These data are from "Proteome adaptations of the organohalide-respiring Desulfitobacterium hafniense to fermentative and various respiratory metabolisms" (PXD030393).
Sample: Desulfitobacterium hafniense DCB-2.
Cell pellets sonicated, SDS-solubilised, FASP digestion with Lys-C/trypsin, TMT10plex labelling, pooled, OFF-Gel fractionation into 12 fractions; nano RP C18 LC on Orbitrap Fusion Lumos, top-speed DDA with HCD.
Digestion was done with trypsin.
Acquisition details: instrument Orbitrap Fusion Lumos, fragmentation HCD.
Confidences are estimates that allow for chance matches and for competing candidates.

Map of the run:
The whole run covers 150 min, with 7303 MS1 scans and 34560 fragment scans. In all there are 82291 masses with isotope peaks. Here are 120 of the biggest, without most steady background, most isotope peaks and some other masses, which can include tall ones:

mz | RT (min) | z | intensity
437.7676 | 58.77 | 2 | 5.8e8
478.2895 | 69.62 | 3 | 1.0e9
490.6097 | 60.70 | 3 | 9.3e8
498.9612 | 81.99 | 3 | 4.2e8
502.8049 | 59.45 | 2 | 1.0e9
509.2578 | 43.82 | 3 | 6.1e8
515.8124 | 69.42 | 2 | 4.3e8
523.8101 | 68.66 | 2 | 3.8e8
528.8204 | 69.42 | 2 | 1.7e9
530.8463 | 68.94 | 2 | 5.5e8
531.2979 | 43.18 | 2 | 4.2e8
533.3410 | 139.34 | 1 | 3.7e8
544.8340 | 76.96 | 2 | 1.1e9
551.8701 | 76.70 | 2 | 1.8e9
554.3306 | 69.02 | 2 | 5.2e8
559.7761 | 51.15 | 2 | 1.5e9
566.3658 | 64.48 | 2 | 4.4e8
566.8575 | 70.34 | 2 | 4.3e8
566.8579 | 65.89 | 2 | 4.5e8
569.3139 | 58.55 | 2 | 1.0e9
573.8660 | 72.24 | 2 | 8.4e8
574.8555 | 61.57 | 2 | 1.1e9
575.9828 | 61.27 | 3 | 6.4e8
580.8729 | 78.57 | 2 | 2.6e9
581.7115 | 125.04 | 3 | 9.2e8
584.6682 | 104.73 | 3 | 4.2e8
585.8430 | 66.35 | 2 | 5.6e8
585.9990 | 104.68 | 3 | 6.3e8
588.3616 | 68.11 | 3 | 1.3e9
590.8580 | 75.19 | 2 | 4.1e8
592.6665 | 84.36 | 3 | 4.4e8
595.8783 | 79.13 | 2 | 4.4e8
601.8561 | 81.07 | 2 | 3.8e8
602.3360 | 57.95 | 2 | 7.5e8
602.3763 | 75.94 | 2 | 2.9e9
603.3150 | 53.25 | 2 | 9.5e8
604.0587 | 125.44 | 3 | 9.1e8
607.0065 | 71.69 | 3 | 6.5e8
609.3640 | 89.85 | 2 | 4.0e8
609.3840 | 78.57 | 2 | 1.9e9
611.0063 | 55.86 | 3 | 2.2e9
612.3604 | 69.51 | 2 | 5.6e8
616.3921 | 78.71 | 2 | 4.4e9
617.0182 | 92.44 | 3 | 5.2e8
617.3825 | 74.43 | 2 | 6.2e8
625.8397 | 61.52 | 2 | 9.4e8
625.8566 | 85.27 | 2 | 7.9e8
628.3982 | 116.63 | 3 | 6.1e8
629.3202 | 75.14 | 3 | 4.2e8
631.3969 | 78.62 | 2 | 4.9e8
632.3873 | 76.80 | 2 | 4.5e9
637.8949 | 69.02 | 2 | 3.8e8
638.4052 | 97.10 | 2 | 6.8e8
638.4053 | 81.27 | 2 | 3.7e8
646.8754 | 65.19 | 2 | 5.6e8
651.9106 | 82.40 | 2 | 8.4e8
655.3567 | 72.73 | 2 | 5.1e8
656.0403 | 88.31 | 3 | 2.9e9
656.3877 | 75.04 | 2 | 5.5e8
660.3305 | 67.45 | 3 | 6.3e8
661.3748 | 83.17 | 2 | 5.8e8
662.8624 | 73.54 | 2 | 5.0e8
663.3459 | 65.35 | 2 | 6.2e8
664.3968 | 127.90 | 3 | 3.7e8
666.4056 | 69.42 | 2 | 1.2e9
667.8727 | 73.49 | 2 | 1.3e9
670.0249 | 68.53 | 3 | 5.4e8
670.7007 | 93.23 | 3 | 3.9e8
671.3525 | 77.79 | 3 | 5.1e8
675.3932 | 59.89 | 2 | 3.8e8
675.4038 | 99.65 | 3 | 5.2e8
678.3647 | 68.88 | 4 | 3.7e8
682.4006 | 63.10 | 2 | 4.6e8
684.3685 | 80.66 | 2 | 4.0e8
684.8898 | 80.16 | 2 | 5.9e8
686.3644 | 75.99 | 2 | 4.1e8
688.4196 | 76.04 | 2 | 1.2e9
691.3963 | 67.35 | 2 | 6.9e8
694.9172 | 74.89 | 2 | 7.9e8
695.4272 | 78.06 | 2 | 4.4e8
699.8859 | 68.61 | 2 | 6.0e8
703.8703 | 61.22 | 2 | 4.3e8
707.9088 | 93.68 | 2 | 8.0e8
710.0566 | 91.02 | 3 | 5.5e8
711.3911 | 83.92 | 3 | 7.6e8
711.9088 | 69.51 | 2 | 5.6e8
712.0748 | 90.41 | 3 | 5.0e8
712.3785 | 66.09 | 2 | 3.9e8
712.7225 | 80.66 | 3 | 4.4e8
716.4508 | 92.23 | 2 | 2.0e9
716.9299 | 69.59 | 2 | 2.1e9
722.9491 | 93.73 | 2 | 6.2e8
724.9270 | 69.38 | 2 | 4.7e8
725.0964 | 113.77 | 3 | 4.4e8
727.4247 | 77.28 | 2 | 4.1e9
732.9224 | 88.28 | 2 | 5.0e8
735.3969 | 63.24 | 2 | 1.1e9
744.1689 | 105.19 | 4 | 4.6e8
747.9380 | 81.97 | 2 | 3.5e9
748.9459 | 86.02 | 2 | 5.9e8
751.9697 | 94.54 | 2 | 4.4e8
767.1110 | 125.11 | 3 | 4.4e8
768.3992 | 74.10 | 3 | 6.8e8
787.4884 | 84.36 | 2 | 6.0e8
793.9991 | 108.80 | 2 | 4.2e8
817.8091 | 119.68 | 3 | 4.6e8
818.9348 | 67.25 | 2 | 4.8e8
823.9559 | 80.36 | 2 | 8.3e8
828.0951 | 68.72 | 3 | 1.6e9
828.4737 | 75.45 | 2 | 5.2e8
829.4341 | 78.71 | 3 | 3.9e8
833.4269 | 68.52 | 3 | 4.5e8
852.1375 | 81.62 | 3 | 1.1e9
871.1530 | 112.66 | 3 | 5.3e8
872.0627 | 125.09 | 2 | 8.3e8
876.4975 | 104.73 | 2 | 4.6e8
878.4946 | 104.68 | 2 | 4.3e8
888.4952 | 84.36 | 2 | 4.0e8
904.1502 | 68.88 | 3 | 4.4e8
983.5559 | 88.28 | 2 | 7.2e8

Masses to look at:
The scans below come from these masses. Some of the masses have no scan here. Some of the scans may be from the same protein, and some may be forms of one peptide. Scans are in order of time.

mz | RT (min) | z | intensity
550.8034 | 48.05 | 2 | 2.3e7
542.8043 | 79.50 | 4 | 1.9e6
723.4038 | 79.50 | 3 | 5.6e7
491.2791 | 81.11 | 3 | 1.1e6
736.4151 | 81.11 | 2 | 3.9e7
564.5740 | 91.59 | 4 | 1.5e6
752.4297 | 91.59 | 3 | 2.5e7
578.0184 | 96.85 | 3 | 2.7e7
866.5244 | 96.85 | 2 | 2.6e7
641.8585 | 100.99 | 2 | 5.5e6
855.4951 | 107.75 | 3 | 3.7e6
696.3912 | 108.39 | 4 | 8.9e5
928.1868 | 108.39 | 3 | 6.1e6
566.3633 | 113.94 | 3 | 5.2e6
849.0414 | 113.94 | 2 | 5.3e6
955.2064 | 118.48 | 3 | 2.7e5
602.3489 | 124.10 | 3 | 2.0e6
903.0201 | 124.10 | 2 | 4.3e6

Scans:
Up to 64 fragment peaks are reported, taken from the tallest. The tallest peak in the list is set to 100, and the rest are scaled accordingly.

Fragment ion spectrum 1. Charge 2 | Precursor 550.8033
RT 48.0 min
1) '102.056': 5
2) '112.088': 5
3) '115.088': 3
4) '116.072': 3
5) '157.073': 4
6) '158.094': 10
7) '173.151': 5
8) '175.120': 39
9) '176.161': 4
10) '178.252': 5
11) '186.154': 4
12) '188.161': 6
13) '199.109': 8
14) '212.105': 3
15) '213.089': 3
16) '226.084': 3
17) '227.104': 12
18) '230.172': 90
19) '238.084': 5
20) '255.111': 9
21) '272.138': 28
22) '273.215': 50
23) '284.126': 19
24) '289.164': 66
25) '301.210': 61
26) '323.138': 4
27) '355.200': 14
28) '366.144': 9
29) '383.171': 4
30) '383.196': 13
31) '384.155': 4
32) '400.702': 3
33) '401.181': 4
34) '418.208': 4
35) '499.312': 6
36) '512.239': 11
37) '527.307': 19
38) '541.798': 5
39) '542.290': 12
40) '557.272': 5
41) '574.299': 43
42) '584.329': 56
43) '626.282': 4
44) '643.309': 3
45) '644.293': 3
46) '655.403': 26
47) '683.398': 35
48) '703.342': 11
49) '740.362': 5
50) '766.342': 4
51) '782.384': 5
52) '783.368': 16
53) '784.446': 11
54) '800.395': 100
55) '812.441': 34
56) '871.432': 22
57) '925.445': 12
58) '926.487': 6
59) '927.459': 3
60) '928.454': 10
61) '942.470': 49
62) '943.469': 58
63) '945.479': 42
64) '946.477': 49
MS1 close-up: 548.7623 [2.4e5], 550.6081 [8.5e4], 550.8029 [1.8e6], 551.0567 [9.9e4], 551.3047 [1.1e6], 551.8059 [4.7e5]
Fragment assignments: 175.120 y1 +R, 289.164 y2 +N, 418.208 y3 +E, 574.299 y5 +GV, 703.342 y6 +E, 800.395 y7 +P, 400.702 y7(2+), 301.210 b1 +[TMT6plex]-A, 527.307 b3 +PE, 584.329 b4 +G, 683.398 b5 +V, 812.441 b6 +E, 926.487 b7 +N, 158.094 y1-NH3, 272.138 y2-NH3, 401.181 y3-NH3, 557.272 y5-NH3, 782.384 y7-H2O, 783.368 y7-NH3, 273.215 a1, 499.312 a3, 655.403 a5, 784.446 a6, 541.798 p-H2O(2+), 542.290 p-NH3(2+), 199.109 int. PE-CO, 227.104 int. PE, 284.126 int. PEG, 383.196 int. PEGV, 512.239 int. PEGVE, 626.282 int. PEGVEN, 102.056 imm E, 112.088 imm R-NH3, 230.172 intact tag
Plausible peptides:
- [TMT6plex]-APEGVENR (prob. 99%)

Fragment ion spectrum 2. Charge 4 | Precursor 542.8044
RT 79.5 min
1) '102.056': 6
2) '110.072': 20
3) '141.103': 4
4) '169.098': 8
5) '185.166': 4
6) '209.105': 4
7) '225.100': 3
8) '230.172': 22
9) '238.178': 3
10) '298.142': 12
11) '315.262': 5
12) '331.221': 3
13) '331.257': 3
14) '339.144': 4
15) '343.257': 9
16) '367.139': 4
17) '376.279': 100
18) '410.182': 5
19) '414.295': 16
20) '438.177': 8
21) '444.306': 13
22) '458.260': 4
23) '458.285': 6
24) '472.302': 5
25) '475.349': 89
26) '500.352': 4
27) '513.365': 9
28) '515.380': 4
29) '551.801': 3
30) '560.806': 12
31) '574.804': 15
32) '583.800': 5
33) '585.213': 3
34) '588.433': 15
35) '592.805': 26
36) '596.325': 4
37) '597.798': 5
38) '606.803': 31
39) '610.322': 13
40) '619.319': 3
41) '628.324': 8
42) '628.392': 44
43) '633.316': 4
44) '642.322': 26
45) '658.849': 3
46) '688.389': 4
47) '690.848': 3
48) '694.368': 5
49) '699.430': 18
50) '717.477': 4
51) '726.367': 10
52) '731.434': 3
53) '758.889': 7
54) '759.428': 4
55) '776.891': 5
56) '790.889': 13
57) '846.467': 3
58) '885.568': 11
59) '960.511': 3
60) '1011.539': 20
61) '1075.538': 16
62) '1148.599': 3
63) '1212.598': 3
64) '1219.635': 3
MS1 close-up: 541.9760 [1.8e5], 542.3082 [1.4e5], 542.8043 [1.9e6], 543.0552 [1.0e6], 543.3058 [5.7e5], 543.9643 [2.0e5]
Fragment assignments: 376.279 y1 +K[TMT6plex], 475.349 y2 +V, 238.178 y2(2+), 588.433 y3 +I, 717.477 y4 +E, 885.568 y6 +PA, 343.257 b1 +[TMT6plex]-I, 414.295 b2 +A, 513.365 b3 +V, 628.392 b4 +D, 699.430 b5 +A, 846.467 b6 +M[Oxidation], 960.511 b8 +GG, 1075.538 b9 +D, 1212.598 b10 +H, 606.803 b10(2+), 642.322 b11(2+) +A, 690.848 b12(2+) +P, 726.367 b13(2+) +A, 790.889 b14(2+) +E, 1011.539 b9-CH4SO, 1148.599 b10-CH4SO, 597.798 b10-H2O(2+), 1219.635 b11-CH4SO, 633.316 b11-H2O(2+), 315.262 a1, 141.103 int. AP-CO, 169.098 int. AP, 209.105 int. HA, 298.142 int. PAE, 367.139 int. GGDH, 102.056 imm E, 110.072 imm H, 230.172 intact tag
Plausible peptides:
- [TMT6plex]-IAVDAM[Oxidation]GGDHAPAEIVK[TMT6plex] (prob. 99%)

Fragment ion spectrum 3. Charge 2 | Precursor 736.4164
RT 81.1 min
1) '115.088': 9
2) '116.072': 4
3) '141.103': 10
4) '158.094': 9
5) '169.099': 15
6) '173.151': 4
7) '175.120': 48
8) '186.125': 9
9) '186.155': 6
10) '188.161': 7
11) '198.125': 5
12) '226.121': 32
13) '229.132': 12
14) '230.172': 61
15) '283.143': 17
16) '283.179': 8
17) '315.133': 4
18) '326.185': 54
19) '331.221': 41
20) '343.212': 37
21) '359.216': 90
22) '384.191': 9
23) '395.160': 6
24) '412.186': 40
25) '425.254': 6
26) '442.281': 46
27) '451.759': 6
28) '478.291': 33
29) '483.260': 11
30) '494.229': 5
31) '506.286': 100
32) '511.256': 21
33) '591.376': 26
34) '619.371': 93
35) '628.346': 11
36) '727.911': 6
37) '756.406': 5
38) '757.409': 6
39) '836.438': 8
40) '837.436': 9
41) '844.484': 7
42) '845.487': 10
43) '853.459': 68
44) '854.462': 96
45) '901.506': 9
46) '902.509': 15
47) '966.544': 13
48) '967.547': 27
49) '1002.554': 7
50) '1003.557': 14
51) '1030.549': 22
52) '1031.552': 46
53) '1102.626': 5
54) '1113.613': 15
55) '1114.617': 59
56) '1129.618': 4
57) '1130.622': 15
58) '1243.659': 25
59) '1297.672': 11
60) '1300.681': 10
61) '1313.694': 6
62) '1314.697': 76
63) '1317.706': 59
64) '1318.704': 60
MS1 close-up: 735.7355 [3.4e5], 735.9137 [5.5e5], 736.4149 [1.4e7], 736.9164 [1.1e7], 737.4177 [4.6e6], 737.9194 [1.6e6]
Fragment assignments: 175.120 y1 +R, 343.212 y3 +PA, 442.281 y4 +V, 628.346 y6 +GE, 756.406 y7 +Q, 853.459 y8 +P, 966.544 y9 +L, 1113.613 y10 +F, 359.216 b1 +[TMT6plex]-E, 506.286 b2 +F, 619.371 b3 +L, 844.484 b5 +PQ, 901.506 b6 +G, 1030.549 b7 +E, 1129.618 b8 +V, 158.094 y1-NH3, 229.132 y2-NH3, 326.185 y3-NH3, 425.254 y4-NH3, 836.438 y8-NH3, 331.221 a1, 478.291 a2, 591.376 a3, 1002.554 a7, 141.103 int. PA-CO, 169.099 int. PA, 198.125 int. PQ-CO, 226.121 int. PQ, 283.143 int. PQG, 315.133 int. QGE, 412.186 int. PQGE, 511.256 int. PQGEV, 230.172 intact tag, 837.436 y8-NH3 M+1
Plausible peptides:
- [TMT6plex]-EFLPQGEVPAR (prob. 99%)

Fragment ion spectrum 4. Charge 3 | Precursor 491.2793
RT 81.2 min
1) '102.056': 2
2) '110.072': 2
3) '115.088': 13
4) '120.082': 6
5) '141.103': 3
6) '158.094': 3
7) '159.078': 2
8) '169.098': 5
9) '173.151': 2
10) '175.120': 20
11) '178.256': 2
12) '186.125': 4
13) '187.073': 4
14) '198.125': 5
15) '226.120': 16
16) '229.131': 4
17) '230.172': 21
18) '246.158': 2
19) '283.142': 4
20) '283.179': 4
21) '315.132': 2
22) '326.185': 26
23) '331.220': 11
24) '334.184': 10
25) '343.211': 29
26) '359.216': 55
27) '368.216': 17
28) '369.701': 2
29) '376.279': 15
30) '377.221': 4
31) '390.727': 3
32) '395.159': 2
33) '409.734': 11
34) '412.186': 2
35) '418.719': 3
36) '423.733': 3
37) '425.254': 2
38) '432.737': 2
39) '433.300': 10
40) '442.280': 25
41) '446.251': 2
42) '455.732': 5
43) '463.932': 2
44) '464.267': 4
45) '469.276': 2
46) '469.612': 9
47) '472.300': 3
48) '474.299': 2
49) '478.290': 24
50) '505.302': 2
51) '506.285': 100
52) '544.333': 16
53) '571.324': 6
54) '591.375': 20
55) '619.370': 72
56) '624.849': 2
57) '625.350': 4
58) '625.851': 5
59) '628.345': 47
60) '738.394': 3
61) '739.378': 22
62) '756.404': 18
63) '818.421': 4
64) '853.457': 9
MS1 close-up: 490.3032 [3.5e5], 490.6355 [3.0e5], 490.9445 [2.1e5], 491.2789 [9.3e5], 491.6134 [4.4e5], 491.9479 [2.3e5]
Same neutral mass as scan 3, at another charge and at about the same time. The peaks in common include that scan's b2, b3, y1, y3, y4, y6, y7 and y8.
Fragment assignments: 175.120 y1 +R, 246.158 y2 +A, 343.211 y3 +P, 442.280 y4 +V, 571.324 y5 +E, 628.345 y6 +G, 756.404 y7 +Q, 853.457 y8 +P, 359.216 b1 +[TMT6plex]-E, 506.285 b2 +F, 619.370 b3 +L, 158.094 y1-NH3, 229.131 y2-NH3, 326.185 y3-NH3, 425.254 y4-NH3, 738.394 y7-H2O, 739.378 y7-NH3, 369.701 y7-H2O(2+), 418.719 y8-NH3(2+), 331.220 a1, 478.290 a2, 591.375 a3, 141.103 int. PA-CO, 159.078 int. GE-CO, 169.098 int. PA, 187.073 int. GE, 198.125 int. PQ-CO, 226.120 int. PQ, 283.142 int. PQG, 315.132 int. QGE, 412.186 int. PQGE, 102.056 imm E, 120.082 imm F, 230.172 intact tag
Plausible peptides:
- [TMT6plex]-EFLPQGEVPAR (prob. 99%)

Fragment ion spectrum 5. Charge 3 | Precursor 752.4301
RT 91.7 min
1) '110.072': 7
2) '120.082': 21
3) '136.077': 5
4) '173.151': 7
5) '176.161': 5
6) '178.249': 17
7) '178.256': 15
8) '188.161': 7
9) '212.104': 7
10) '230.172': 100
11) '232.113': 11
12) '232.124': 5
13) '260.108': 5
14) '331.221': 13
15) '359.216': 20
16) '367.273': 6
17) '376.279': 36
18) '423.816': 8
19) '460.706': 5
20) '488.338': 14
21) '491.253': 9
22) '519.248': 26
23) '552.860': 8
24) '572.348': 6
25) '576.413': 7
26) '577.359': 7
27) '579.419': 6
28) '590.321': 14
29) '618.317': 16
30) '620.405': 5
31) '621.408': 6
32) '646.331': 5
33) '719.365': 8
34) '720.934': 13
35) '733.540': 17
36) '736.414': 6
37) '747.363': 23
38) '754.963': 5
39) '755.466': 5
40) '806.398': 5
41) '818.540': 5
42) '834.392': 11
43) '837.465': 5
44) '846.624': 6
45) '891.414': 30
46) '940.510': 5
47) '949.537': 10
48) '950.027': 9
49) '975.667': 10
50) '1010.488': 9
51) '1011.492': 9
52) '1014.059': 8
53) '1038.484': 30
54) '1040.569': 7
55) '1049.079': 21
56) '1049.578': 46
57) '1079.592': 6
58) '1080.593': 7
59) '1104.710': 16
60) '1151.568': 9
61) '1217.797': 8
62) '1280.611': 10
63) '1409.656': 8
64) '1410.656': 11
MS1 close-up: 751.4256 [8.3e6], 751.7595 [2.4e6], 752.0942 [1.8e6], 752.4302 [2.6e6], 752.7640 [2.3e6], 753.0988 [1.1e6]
Fragment assignments: 376.279 y1 +K[TMT6plex], 733.540 y2 +K[TMT6plex], 367.273 y2(2+), 846.624 y3 +I, 423.816 y3(2+), 975.667 y4 +E, 488.338 y4(2+), 1104.710 y5 +E, 552.860 y5(2+), 1217.797 y6 +I, 754.963 y9(2+) +SGF, 359.216 b1 +[TMT6plex]-E, 519.248 b2 +C[Carbamidomethyl], 618.317 b3 +V, 747.363 b4 +E, 834.392 b5 +S, 891.414 b6 +G, 1038.484 b7 +F, 1151.568 b8 +I, 1280.611 b9 +E, 1409.656 b10 +E, 940.510 b12(2+) +IK[TMT6plex], 331.221 a1, 491.253 a2, 590.321 a3, 719.365 a4, 806.398 a5, 1010.488 a7, 232.113 int. C[Carbamidomethyl]V-CO, 260.108 int. C[Carbamidomethyl]V, 120.082 imm F, 230.172 intact tag, 755.466 y9(2+) M+1, 1011.492 a7 M+1, 1410.656 b10 M+1
Plausible peptides:
- [TMT6plex]-EC[Carbamidomethyl]VESGFIEEIK[TMT6plex]K[TMT6plex] (prob. 99%)

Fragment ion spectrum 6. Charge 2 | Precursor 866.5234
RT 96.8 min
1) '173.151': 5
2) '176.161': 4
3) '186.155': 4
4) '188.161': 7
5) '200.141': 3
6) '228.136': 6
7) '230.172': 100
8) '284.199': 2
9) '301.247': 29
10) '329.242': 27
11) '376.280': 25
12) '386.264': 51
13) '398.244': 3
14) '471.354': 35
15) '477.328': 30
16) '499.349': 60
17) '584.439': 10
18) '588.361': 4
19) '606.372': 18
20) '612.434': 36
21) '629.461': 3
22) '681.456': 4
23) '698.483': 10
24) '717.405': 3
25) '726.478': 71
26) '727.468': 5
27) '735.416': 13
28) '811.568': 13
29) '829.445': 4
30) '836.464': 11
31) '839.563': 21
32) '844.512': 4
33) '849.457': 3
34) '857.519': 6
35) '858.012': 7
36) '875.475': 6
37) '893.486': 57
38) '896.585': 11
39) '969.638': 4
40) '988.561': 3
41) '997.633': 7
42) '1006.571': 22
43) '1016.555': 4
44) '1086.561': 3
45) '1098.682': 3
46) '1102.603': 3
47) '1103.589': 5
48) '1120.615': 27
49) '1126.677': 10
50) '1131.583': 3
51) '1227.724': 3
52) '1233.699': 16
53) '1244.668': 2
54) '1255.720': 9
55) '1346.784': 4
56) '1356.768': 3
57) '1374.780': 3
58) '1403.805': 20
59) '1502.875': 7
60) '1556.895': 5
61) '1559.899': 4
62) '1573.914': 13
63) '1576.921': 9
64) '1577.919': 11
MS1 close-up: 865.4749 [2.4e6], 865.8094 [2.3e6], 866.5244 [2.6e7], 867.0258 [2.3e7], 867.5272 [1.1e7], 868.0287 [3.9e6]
Fragment assignments: 376.280 y1 +K[TMT6plex], 477.328 y2 +T, 606.372 y3 +E, 735.416 y4 +E, 836.464 y5 +T, 893.486 y6 +G, 1006.571 y7 +I, 1120.615 y8 +N, 1233.699 y9 +L, 1346.784 y10 +L, 1403.805 y11 +G, 329.242 b1 +[TMT6plex]-V, 386.264 b2 +G, 499.349 b3 +L, 612.434 b4 +L, 726.478 b5 +N, 839.563 b6 +I, 896.585 b7 +G, 997.633 b8 +T, 1126.677 b9 +E, 1255.720 b10 +E, 1356.768 b11 +T, 588.361 y3-H2O, 717.405 y4-H2O, 875.475 y6-H2O, 988.561 y7-H2O, 1102.603 y8-H2O, 1103.589 y8-NH3, 301.247 a1, 471.354 a3, 584.439 a4, 698.483 a5, 811.568 a6, 969.638 a8, 1098.682 a9, 1227.724 a10, 857.519 p-H2O(2+), 858.012 p-NH3(2+), 200.141 int. LN-CO, 228.136 int. LN, 284.199 int. GLL, 398.244 int. GLLN, 230.172 intact tag
Plausible peptides:
- [TMT6plex]-VGLLNIGTEETK[TMT6plex] (prob. 99%)

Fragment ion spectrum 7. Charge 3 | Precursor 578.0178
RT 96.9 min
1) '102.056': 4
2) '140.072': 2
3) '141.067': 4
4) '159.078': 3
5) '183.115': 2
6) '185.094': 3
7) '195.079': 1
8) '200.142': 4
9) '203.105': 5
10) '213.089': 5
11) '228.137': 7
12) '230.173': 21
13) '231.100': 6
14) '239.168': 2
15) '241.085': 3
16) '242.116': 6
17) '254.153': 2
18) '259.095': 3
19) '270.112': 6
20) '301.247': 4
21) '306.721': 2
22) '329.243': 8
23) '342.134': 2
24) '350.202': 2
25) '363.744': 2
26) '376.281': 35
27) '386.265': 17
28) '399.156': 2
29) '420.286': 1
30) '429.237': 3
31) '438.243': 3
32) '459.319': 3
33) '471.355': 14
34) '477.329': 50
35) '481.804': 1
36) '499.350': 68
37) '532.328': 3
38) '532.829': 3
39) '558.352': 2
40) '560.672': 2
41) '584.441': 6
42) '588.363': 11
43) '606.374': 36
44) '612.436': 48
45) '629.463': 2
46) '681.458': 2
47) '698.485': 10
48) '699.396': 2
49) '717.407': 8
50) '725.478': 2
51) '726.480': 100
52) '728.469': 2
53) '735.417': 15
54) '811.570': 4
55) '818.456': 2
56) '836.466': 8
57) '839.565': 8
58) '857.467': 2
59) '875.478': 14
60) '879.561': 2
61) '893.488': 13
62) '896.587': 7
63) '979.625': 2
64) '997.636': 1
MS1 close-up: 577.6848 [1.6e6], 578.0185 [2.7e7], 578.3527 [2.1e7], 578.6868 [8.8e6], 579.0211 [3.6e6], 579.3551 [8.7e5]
Same neutral mass as scan 6, in a different charge state and at about the same time. Shared peaks include that scan's b7, b8, y1, y2, y3, y4, y5 and y6.
Fragment assignments: 376.281 y1 +K[TMT6plex], 477.329 y2 +T, 239.168 y2(2+), 606.374 y3 +E, 735.417 y4 +E, 836.466 y5 +T, 893.488 y6 +G, 329.243 b1 +[TMT6plex]-V, 386.265 b2 +G, 499.350 b3 +L, 612.436 b4 +L, 726.480 b5 +N, 839.565 b6 +I, 896.587 b7 +G, 997.636 b8 +T, 459.319 y2-H2O, 588.363 y3-H2O, 717.407 y4-H2O, 818.456 y5-H2O, 875.478 y6-H2O, 438.243 y6-H2O(2+), 879.561 b7-NH3, 979.625 b8-H2O, 301.247 a1, 471.355 a3, 584.441 a4, 698.485 a5, 811.570 a6, 141.067 int. GT-H2O, 159.078 int. GT, 200.142 int. LN-CO, 203.105 int. TE-CO, 213.089 int. TE-H2O, 228.137 int. LN, 231.100 int. TE, 241.085 int. EE-H2O, 259.095 int. EE, 102.056 imm E, 230.173 intact tag
Plausible peptides:
- [TMT6plex]-VGLLNIGTEETK[TMT6plex] (prob. 99%)

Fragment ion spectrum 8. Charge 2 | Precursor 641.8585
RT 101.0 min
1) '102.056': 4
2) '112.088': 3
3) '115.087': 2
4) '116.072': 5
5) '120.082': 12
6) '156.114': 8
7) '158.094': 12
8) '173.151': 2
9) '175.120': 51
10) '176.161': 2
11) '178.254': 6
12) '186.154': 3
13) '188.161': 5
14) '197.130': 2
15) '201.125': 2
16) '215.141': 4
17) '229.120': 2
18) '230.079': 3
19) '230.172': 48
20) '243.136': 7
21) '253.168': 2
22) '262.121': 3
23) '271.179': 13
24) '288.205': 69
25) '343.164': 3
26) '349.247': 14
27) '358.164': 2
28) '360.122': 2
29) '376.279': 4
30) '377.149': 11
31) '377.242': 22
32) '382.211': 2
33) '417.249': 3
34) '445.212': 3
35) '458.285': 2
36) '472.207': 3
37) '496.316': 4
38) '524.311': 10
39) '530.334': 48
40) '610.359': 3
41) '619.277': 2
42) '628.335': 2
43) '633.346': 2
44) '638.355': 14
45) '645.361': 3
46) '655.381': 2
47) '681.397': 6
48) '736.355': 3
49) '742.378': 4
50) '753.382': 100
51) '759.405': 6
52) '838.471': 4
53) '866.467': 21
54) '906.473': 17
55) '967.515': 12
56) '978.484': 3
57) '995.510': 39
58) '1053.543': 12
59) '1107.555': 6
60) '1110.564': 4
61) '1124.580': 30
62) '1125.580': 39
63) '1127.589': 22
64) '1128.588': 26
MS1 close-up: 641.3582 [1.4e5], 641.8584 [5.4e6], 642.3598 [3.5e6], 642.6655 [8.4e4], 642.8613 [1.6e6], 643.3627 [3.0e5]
Fragment assignments: 175.120 y1 +R, 288.205 y2 +I, 417.249 y3 +E, 530.334 y4 +L, 645.361 y5 +D, 759.405 y6 +N, 906.473 y7 +F, 377.242 b1 +[TMT6plex]-F, 524.311 b2 +F, 638.355 b3 +N, 753.382 b4 +D, 866.467 b5 +L, 995.510 b6 +E, 158.094 y1-NH3, 271.179 y2-NH3, 628.335 y5-NH3, 742.378 y6-NH3, 736.355 b4-NH3, 978.484 b6-NH3, 349.247 a1, 496.316 a2, 610.359 a3, 838.471 a5, 967.515 a6, 633.346 p-NH3(2+), 201.125 int. DL-CO, 215.141 int. LE-CO, 229.120 int. DL, 230.079 int. ND, 243.136 int. LE, 262.121 int. FN, 343.164 int. NDL, 358.164 int. DLE, 377.149 int. FND, 472.207 int. NDLE, 102.056 imm E, 112.088 imm R-NH3, 120.082 imm F, 230.172 intact tag
Plausible peptides:
- [TMT6plex]-FFNDLEIR (prob. 99%)

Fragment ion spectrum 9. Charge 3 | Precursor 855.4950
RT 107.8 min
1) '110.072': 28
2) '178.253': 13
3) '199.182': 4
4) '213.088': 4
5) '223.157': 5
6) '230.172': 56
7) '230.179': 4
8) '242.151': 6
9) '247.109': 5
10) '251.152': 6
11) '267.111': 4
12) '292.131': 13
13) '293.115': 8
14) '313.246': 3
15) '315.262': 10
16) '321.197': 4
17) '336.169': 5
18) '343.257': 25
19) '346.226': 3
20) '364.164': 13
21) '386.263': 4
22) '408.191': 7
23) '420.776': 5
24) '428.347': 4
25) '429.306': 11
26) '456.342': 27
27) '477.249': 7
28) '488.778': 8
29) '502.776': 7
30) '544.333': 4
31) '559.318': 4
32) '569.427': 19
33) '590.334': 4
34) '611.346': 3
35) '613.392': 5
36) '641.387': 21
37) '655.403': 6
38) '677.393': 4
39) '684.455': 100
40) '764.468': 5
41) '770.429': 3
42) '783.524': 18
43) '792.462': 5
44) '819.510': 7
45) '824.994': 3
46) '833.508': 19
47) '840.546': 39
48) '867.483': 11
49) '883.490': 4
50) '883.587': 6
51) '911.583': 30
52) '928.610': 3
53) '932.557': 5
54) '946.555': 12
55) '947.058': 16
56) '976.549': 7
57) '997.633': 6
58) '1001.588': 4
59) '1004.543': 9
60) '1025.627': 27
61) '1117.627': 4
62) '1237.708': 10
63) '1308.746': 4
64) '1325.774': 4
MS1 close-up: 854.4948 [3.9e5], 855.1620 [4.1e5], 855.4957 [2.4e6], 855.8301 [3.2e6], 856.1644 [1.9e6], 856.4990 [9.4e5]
Fragment assignments: 770.429 y11(2+), 343.257 b1 +[TMT6plex]-L, 456.342 b2 +L, 569.427 b3 +L, 684.455 b4 +D, 783.524 b5 +V, 840.546 b6 +G, 911.583 b7 +A, 1025.627 b8 +N, 1237.708 b10 +PD, 1308.746 b11 +A, 833.508 b12(2+) +K[TMT6plex], 946.555 b14(2+) +PE, 292.131 y2-H2O, 293.115 y2-NH3, 824.994 b12-NH3(2+), 315.262 a1, 428.347 a2, 883.587 a7, 997.633 a8, 213.088 int. PD, 223.157 int. HL-CO, 242.151 int. LQ, 251.152 int. HL, 267.111 int. EH, 364.164 int. PEH, 429.306 int. AK[TMT6plex], 477.249 int. PEHL, 544.333 int. DAK[TMT6plex], 590.334 int. PEHLL, 641.387 int. PDAK[TMT6plex], 655.403 int. AK[TMT6plex]PE, 867.483 int. PDAK[TMT6plex]PE, 110.072 imm H, 230.172 intact tag, 947.058 b14(2+) M+1
Plausible peptides:
- [TMT6plex]-LLLDVGANPDAK[TMT6plex]PEHLLQY (prob. 99%)

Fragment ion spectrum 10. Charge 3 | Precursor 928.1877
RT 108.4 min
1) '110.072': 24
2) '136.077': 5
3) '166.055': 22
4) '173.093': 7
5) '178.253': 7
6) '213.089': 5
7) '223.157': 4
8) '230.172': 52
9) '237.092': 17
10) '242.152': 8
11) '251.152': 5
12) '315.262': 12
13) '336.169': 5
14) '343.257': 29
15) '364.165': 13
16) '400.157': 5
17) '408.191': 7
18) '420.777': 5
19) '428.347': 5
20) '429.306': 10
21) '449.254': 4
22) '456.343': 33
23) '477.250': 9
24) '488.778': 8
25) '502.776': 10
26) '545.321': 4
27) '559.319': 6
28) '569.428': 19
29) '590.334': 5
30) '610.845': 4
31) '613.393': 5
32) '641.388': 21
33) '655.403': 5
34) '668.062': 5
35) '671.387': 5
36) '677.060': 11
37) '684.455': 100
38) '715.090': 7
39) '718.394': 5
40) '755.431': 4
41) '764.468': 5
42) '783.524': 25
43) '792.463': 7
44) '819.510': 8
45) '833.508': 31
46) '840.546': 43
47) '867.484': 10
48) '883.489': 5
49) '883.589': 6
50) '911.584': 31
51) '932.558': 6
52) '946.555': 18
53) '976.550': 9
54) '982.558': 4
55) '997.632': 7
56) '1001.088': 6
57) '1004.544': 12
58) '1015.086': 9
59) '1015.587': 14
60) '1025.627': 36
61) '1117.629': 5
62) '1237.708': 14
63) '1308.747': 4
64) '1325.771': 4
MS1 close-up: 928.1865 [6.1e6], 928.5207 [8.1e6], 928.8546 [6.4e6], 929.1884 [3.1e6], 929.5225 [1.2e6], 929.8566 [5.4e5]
Against scan 9, this peptide measures about 218.08 Da heavier. The peaks in common include that scan's b5, b6, b7, b8, b10, b11, b12(2+) and b14(2+).
Fragment assignments: 166.055 y1 +M[Oxidation], 237.092 y2 +A, 400.157 y3 +Y, 343.257 b1 +[TMT6plex]-L, 456.343 b2 +L, 569.428 b3 +L, 684.455 b4 +D, 783.524 b5 +V, 840.546 b6 +G, 911.584 b7 +A, 1025.627 b8 +N, 1237.708 b10 +PD, 1308.747 b11 +A, 833.508 b12(2+) +K[TMT6plex], 946.555 b14(2+) +PE, 1015.086 b15(2+) +H, 173.093 y2-CH4SO, 315.262 a1, 428.347 a2, 883.589 a7, 997.632 a8, 213.089 int. PD, 223.157 int. HL-CO, 242.152 int. LQ, 251.152 int. HL, 364.165 int. PEH, 429.306 int. AK[TMT6plex], 477.250 int. PEHL, 590.334 int. PEHLL, 641.388 int. PDAK[TMT6plex], 655.403 int. AK[TMT6plex]PE, 718.394 int. PEHLLQ, 867.484 int. PDAK[TMT6plex]PE, 110.072 imm H, 136.077 imm Y, 230.172 intact tag, 1015.587 b15(2+) M+1
Plausible peptides:
- [TMT6plex]-LLLDVGANPDAK[TMT6plex]PEHLLQYAM[Oxidation] (prob. 99%)

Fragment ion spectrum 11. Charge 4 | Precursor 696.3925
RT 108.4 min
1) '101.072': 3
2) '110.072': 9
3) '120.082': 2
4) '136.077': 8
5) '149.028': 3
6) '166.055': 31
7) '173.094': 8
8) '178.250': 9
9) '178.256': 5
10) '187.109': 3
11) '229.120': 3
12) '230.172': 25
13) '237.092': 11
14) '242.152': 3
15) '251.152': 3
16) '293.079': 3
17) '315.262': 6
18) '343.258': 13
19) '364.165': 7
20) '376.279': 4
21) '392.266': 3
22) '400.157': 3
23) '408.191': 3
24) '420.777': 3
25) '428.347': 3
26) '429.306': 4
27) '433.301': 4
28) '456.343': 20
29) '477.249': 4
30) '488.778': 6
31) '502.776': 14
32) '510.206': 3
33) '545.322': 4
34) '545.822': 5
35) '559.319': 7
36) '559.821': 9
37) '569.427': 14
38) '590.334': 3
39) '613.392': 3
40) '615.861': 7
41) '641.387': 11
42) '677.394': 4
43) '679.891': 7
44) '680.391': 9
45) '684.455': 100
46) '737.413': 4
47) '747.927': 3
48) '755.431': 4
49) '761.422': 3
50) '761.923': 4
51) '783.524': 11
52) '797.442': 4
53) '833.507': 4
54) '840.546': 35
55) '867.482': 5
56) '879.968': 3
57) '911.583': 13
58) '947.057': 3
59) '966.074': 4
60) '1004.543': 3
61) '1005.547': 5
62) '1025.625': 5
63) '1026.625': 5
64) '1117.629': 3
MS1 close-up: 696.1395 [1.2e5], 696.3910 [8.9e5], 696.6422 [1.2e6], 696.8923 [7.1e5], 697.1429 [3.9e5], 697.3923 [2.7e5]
Same neutral mass as scan 10, in a different charge state and at about the same time. The peaks in common include scan 10's b5, b6, b7, b8, b12(2+), y1, y2 and y3.
Fragment assignments: 166.055 y1 +M[Oxidation], 237.092 y2 +A, 400.157 y3 +Y, 343.258 b1 +[TMT6plex]-L, 456.343 b2 +L, 569.427 b3 +L, 684.455 b4 +D, 783.524 b5 +V, 840.546 b6 +G, 911.583 b7 +A, 1025.625 b8 +N, 833.507 b12(2+), 173.094 y2-CH4SO, 510.206 y4-H2O, 315.262 a1, 428.347 a2, 680.391 p-CH4SO(4+), 229.120 int. LD, 242.152 int. LQ, 251.152 int. HL, 364.165 int. PEH, 429.306 int. AK[TMT6plex], 477.249 int. PEHL, 590.334 int. PEHLL, 641.387 int. PDAK[TMT6plex], 867.482 int. PDAK[TMT6plex]PE, 101.072 imm Q, 110.072 imm H, 136.077 imm Y, 230.172 intact tag, 1026.625 b8 M+1
Plausible peptides:
- [TMT6plex]-LLLDVGANPDAK[TMT6plex]PEHLLQYAM[Oxidation] (prob. 99%)

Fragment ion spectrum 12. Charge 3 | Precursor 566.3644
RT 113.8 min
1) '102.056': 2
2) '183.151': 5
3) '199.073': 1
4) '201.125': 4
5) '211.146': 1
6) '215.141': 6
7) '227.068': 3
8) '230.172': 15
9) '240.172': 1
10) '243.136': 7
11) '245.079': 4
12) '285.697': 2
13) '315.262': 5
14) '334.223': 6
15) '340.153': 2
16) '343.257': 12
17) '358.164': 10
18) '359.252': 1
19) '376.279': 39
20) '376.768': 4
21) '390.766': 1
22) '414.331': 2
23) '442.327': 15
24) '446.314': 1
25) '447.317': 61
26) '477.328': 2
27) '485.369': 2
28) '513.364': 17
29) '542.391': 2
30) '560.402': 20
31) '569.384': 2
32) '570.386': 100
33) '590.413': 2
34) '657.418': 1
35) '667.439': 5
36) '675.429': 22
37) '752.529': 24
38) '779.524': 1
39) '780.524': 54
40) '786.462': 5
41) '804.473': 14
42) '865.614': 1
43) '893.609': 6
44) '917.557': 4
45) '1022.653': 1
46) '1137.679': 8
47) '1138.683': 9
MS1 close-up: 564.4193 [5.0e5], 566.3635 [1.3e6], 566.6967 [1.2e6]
Fragment assignments: 376.279 y1 +K[TMT6plex], 447.317 y2 +A, 560.402 y3 +L, 675.429 y4 +D, 804.473 y5 +E, 917.557 y6 +L, 343.257 b1 +[TMT6plex]-I, 442.327 b2 +V, 513.364 b3 +A, 570.386 b4 +G, 667.439 b5 +P, 780.524 b6 +I, 893.609 b7 +L, 1022.653 b8 +E, 1137.679 b9 +D, 359.252 y1-NH3, 542.391 y3-H2O, 657.418 y4-H2O, 786.462 y5-H2O, 315.262 a1, 414.331 a2, 485.369 a3, 752.529 a6, 865.614 a7, 183.151 int. PI-CO, 211.146 int. PI, 215.141 int. LE-CO, 227.068 int. ED-H2O, 243.136 int. LE, 245.079 int. ED, 340.153 int. LED-H2O, 358.164 int. LED, 102.056 imm E, 230.172 intact tag, 1138.683 b9 M+1
Plausible peptides:
- [TMT6plex]-IVAGPILEDLAK[TMT6plex] (prob. 99%)

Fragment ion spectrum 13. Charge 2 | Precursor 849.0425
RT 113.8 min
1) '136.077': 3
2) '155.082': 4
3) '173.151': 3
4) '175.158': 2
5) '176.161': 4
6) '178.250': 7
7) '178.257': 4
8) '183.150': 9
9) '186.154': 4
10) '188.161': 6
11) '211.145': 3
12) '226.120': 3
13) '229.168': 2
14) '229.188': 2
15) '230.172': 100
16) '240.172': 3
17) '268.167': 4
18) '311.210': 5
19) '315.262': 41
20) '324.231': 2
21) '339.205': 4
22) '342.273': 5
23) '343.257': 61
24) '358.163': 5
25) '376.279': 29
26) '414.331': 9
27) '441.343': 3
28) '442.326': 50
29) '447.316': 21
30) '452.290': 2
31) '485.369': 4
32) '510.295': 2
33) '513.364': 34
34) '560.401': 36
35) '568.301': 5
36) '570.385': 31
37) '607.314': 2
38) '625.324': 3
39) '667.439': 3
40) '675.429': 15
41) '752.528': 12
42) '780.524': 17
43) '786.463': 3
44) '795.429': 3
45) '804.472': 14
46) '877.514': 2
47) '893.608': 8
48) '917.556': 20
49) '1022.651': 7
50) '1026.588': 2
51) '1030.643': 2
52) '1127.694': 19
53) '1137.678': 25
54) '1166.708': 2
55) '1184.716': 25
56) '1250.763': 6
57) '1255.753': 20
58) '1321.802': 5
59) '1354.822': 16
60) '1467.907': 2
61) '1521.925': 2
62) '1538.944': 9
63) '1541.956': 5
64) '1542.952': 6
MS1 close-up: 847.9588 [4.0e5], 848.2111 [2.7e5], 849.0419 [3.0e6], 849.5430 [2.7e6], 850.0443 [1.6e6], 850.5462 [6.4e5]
The same neutral mass as scan 12, in a different charge state and at about the same time. The peaks in common include scan 12's b8, b9, y1, y2, y3, y4, y5 and y6.
Fragment assignments: 376.279 y1 +K[TMT6plex], 447.316 y2 +A, 560.401 y3 +L, 675.429 y4 +D, 804.472 y5 +E, 917.556 y6 +L, 1030.643 y7 +I, 1127.694 y8 +P, 1184.716 y9 +G, 1255.753 y10 +A, 1354.822 y11 +V, 343.257 b1 +[TMT6plex]-I, 442.326 b2 +V, 513.364 b3 +A, 570.385 b4 +G, 667.439 b5 +P, 780.524 b6 +I, 893.608 b7 +L, 1022.651 b8 +E, 1137.678 b9 +D, 1250.763 b10 +L, 1321.802 b11 +A, 786.463 y5-H2O, 1166.708 y9-H2O, 315.262 a1, 414.331 a2, 485.369 a3, 752.528 a6, 155.082 int. GP, 183.150 int. PI-CO, 211.145 int. PI, 226.120 int. AGP, 268.167 int. GPI, 324.231 int. PIL, 339.205 int. AGPI, 358.163 int. LED, 568.301 int. PILED, 230.172 intact tag
Plausible peptides:
- [TMT6plex]-IVAGPILEDLAK[TMT6plex] (prob. 99%)

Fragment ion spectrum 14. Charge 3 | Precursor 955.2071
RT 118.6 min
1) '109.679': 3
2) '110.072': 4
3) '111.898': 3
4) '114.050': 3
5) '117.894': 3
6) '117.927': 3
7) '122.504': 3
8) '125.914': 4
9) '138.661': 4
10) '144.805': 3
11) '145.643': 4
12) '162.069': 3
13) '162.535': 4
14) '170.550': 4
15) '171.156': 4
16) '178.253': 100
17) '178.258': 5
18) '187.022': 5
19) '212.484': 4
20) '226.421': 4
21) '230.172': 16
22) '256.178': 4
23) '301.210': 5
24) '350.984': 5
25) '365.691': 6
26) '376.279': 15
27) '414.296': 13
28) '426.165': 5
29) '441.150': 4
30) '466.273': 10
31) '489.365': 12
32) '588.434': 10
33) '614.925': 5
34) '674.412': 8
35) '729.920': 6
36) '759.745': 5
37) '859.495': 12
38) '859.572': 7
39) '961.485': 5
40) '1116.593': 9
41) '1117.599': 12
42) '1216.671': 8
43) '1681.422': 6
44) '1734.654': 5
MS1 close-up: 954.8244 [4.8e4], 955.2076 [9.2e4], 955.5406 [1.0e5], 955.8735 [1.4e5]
Fragment assignments: 376.279 y1 +K[TMT6plex], 489.365 y2 +L, 588.434 y3 +V, 301.210 b1 +[TMT6plex]-A, 414.296 b2 +I, 674.412 b4 +PY, 859.495 b6 +GQ, 1116.593 b9 +AAD, 230.172 intact tag
Plausible peptides:
- [TMT6plex]-AIPYGQAADVVVC[Carbamidomethyl]EGFVGNVVLK[TMT6plex] (prob. 90%)

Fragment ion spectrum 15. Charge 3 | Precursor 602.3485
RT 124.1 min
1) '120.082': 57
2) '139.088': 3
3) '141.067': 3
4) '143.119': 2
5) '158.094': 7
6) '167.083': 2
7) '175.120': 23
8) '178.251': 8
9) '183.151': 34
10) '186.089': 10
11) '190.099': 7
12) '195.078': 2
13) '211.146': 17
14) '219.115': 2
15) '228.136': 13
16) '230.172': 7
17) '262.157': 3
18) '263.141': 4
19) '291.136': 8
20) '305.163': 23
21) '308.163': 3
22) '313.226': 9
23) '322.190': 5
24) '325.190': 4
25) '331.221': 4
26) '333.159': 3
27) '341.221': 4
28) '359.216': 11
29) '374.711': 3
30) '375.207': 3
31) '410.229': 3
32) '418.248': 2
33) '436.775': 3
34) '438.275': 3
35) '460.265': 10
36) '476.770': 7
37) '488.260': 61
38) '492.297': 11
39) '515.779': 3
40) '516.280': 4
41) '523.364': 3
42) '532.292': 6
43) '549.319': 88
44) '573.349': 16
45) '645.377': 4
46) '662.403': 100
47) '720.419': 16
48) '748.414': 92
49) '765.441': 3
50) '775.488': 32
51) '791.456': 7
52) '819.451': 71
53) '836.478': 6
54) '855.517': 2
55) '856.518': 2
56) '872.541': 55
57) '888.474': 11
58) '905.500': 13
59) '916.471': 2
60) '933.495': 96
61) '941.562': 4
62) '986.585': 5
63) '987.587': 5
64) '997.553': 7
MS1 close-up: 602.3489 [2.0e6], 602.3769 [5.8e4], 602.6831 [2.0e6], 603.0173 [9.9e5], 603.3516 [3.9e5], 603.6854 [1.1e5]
Fragment assignments: 175.120 y1 +R, 322.190 y2 +F, 492.297 y4 +GI, 549.319 y5 +G, 662.403 y6 +L, 775.488 y7 +L, 872.541 y8 +P, 436.775 y8(2+), 986.585 y9 +N, 359.216 b1 +[TMT6plex]-E, 488.260 b2 +E, 748.414 b4 +LF, 819.451 b5 +A, 933.495 b6 +N, 158.094 y1-NH3, 305.163 y2-NH3, 418.248 y3-NH3, 532.292 y5-NH3, 645.377 y6-NH3, 855.517 y8-NH3, 916.471 b6-NH3, 331.221 a1, 460.265 a2, 573.349 a3, 720.419 a4, 791.456 a5, 905.500 a6, 183.151 int. PL-CO, 186.089 int. AN, 211.146 int. PL, 219.115 int. FA, 228.136 int. LGG, 325.190 int. NPL, 333.159 int. FAN, 341.221 int. LLGG, 375.207 int. GGIF, 438.275 int. NPLL, 120.082 imm F, 230.172 intact tag, 856.518 y8-NH3 M+1, 987.587 y9 M+1
Plausible peptides:
- [TMT6plex]-EELFANPLLGGIFR (prob. 99%)

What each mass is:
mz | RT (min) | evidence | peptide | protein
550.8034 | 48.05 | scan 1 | [TMT6plex]-APEGVENR | 1-acyl-sn-glycerol-3-phosphate acyltransferase (B8G2Q4)
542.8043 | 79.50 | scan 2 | [TMT6plex]-IAVDAM[Oxidation]GGDHAPAEIVK[TMT6plex] | plsX
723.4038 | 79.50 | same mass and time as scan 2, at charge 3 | [TMT6plex]-IAVDAM[Oxidation]GGDHAPAEIVK[TMT6plex] | plsX
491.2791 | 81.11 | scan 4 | [TMT6plex]-EFLPQGEVPAR | plsX
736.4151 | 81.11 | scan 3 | [TMT6plex]-EFLPQGEVPAR | plsX
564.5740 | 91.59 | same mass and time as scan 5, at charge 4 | [TMT6plex]-EC[Carbamidomethyl]VESGFIEEIK[TMT6plex]K[TMT6plex] | plsX
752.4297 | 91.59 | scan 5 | [TMT6plex]-EC[Carbamidomethyl]VESGFIEEIK[TMT6plex]K[TMT6plex] | plsX
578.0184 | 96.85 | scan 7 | [TMT6plex]-VGLLNIGTEETK[TMT6plex] | plsX
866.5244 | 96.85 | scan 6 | [TMT6plex]-VGLLNIGTEETK[TMT6plex] | plsX
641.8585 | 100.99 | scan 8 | [TMT6plex]-FFNDLEIR | Glycerol operon regulatory protein (B8FVI9)
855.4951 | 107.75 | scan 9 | [TMT6plex]-LLLDVGANPDAK[TMT6plex]PEHLLQY | plsX
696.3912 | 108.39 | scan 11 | [TMT6plex]-LLLDVGANPDAK[TMT6plex]PEHLLQYAM[Oxidation] | plsX
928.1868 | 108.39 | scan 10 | [TMT6plex]-LLLDVGANPDAK[TMT6plex]PEHLLQYAM[Oxidation] | plsX
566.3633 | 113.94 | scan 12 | [TMT6plex]-IVAGPILEDLAK[TMT6plex] | Glycerol operon regulatory protein (B8FVI9)
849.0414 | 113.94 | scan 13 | [TMT6plex]-IVAGPILEDLAK[TMT6plex] | Glycerol operon regulatory protein (B8FVI9)
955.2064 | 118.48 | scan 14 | [TMT6plex]-AIPYGQAADVVVC[Carbamidomethyl]EGFVGNVVLK[TMT6plex] | plsX
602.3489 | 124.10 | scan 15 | [TMT6plex]-EELFANPLLGGIFR | 1-acyl-sn-glycerol-3-phosphate acyltransferase (B8G2Q4)
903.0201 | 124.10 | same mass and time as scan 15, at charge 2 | [TMT6plex]-EELFANPLLGGIFR | 1-acyl-sn-glycerol-3-phosphate acyltransferase (B8G2Q4)

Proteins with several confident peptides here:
- Scans 1 and 15: 2 peptides of 1-acyl-sn-glycerol-3-phosphate acyltransferase (Dhaf_3386, B8G2Q4). These scans cover residues 63-76 and 172-179 of its 196 residues.
- Scans 2, 3, 4, 5, 6, 7, 9, 10, 11 and 14: 7 peptides of Phosphate acyltransferase (plsX, B8FRS7). These scans cover residues 3-19, 43-53, 136-156, 173-184, 211-233 and 312-324 of its 334 residues.
- Scans 8, 12 and 13: 2 peptides of Glycerol operon regulatory protein (Dhaf_4386, B8FVI9). These scans cover residues 77-96 of its 257 residues.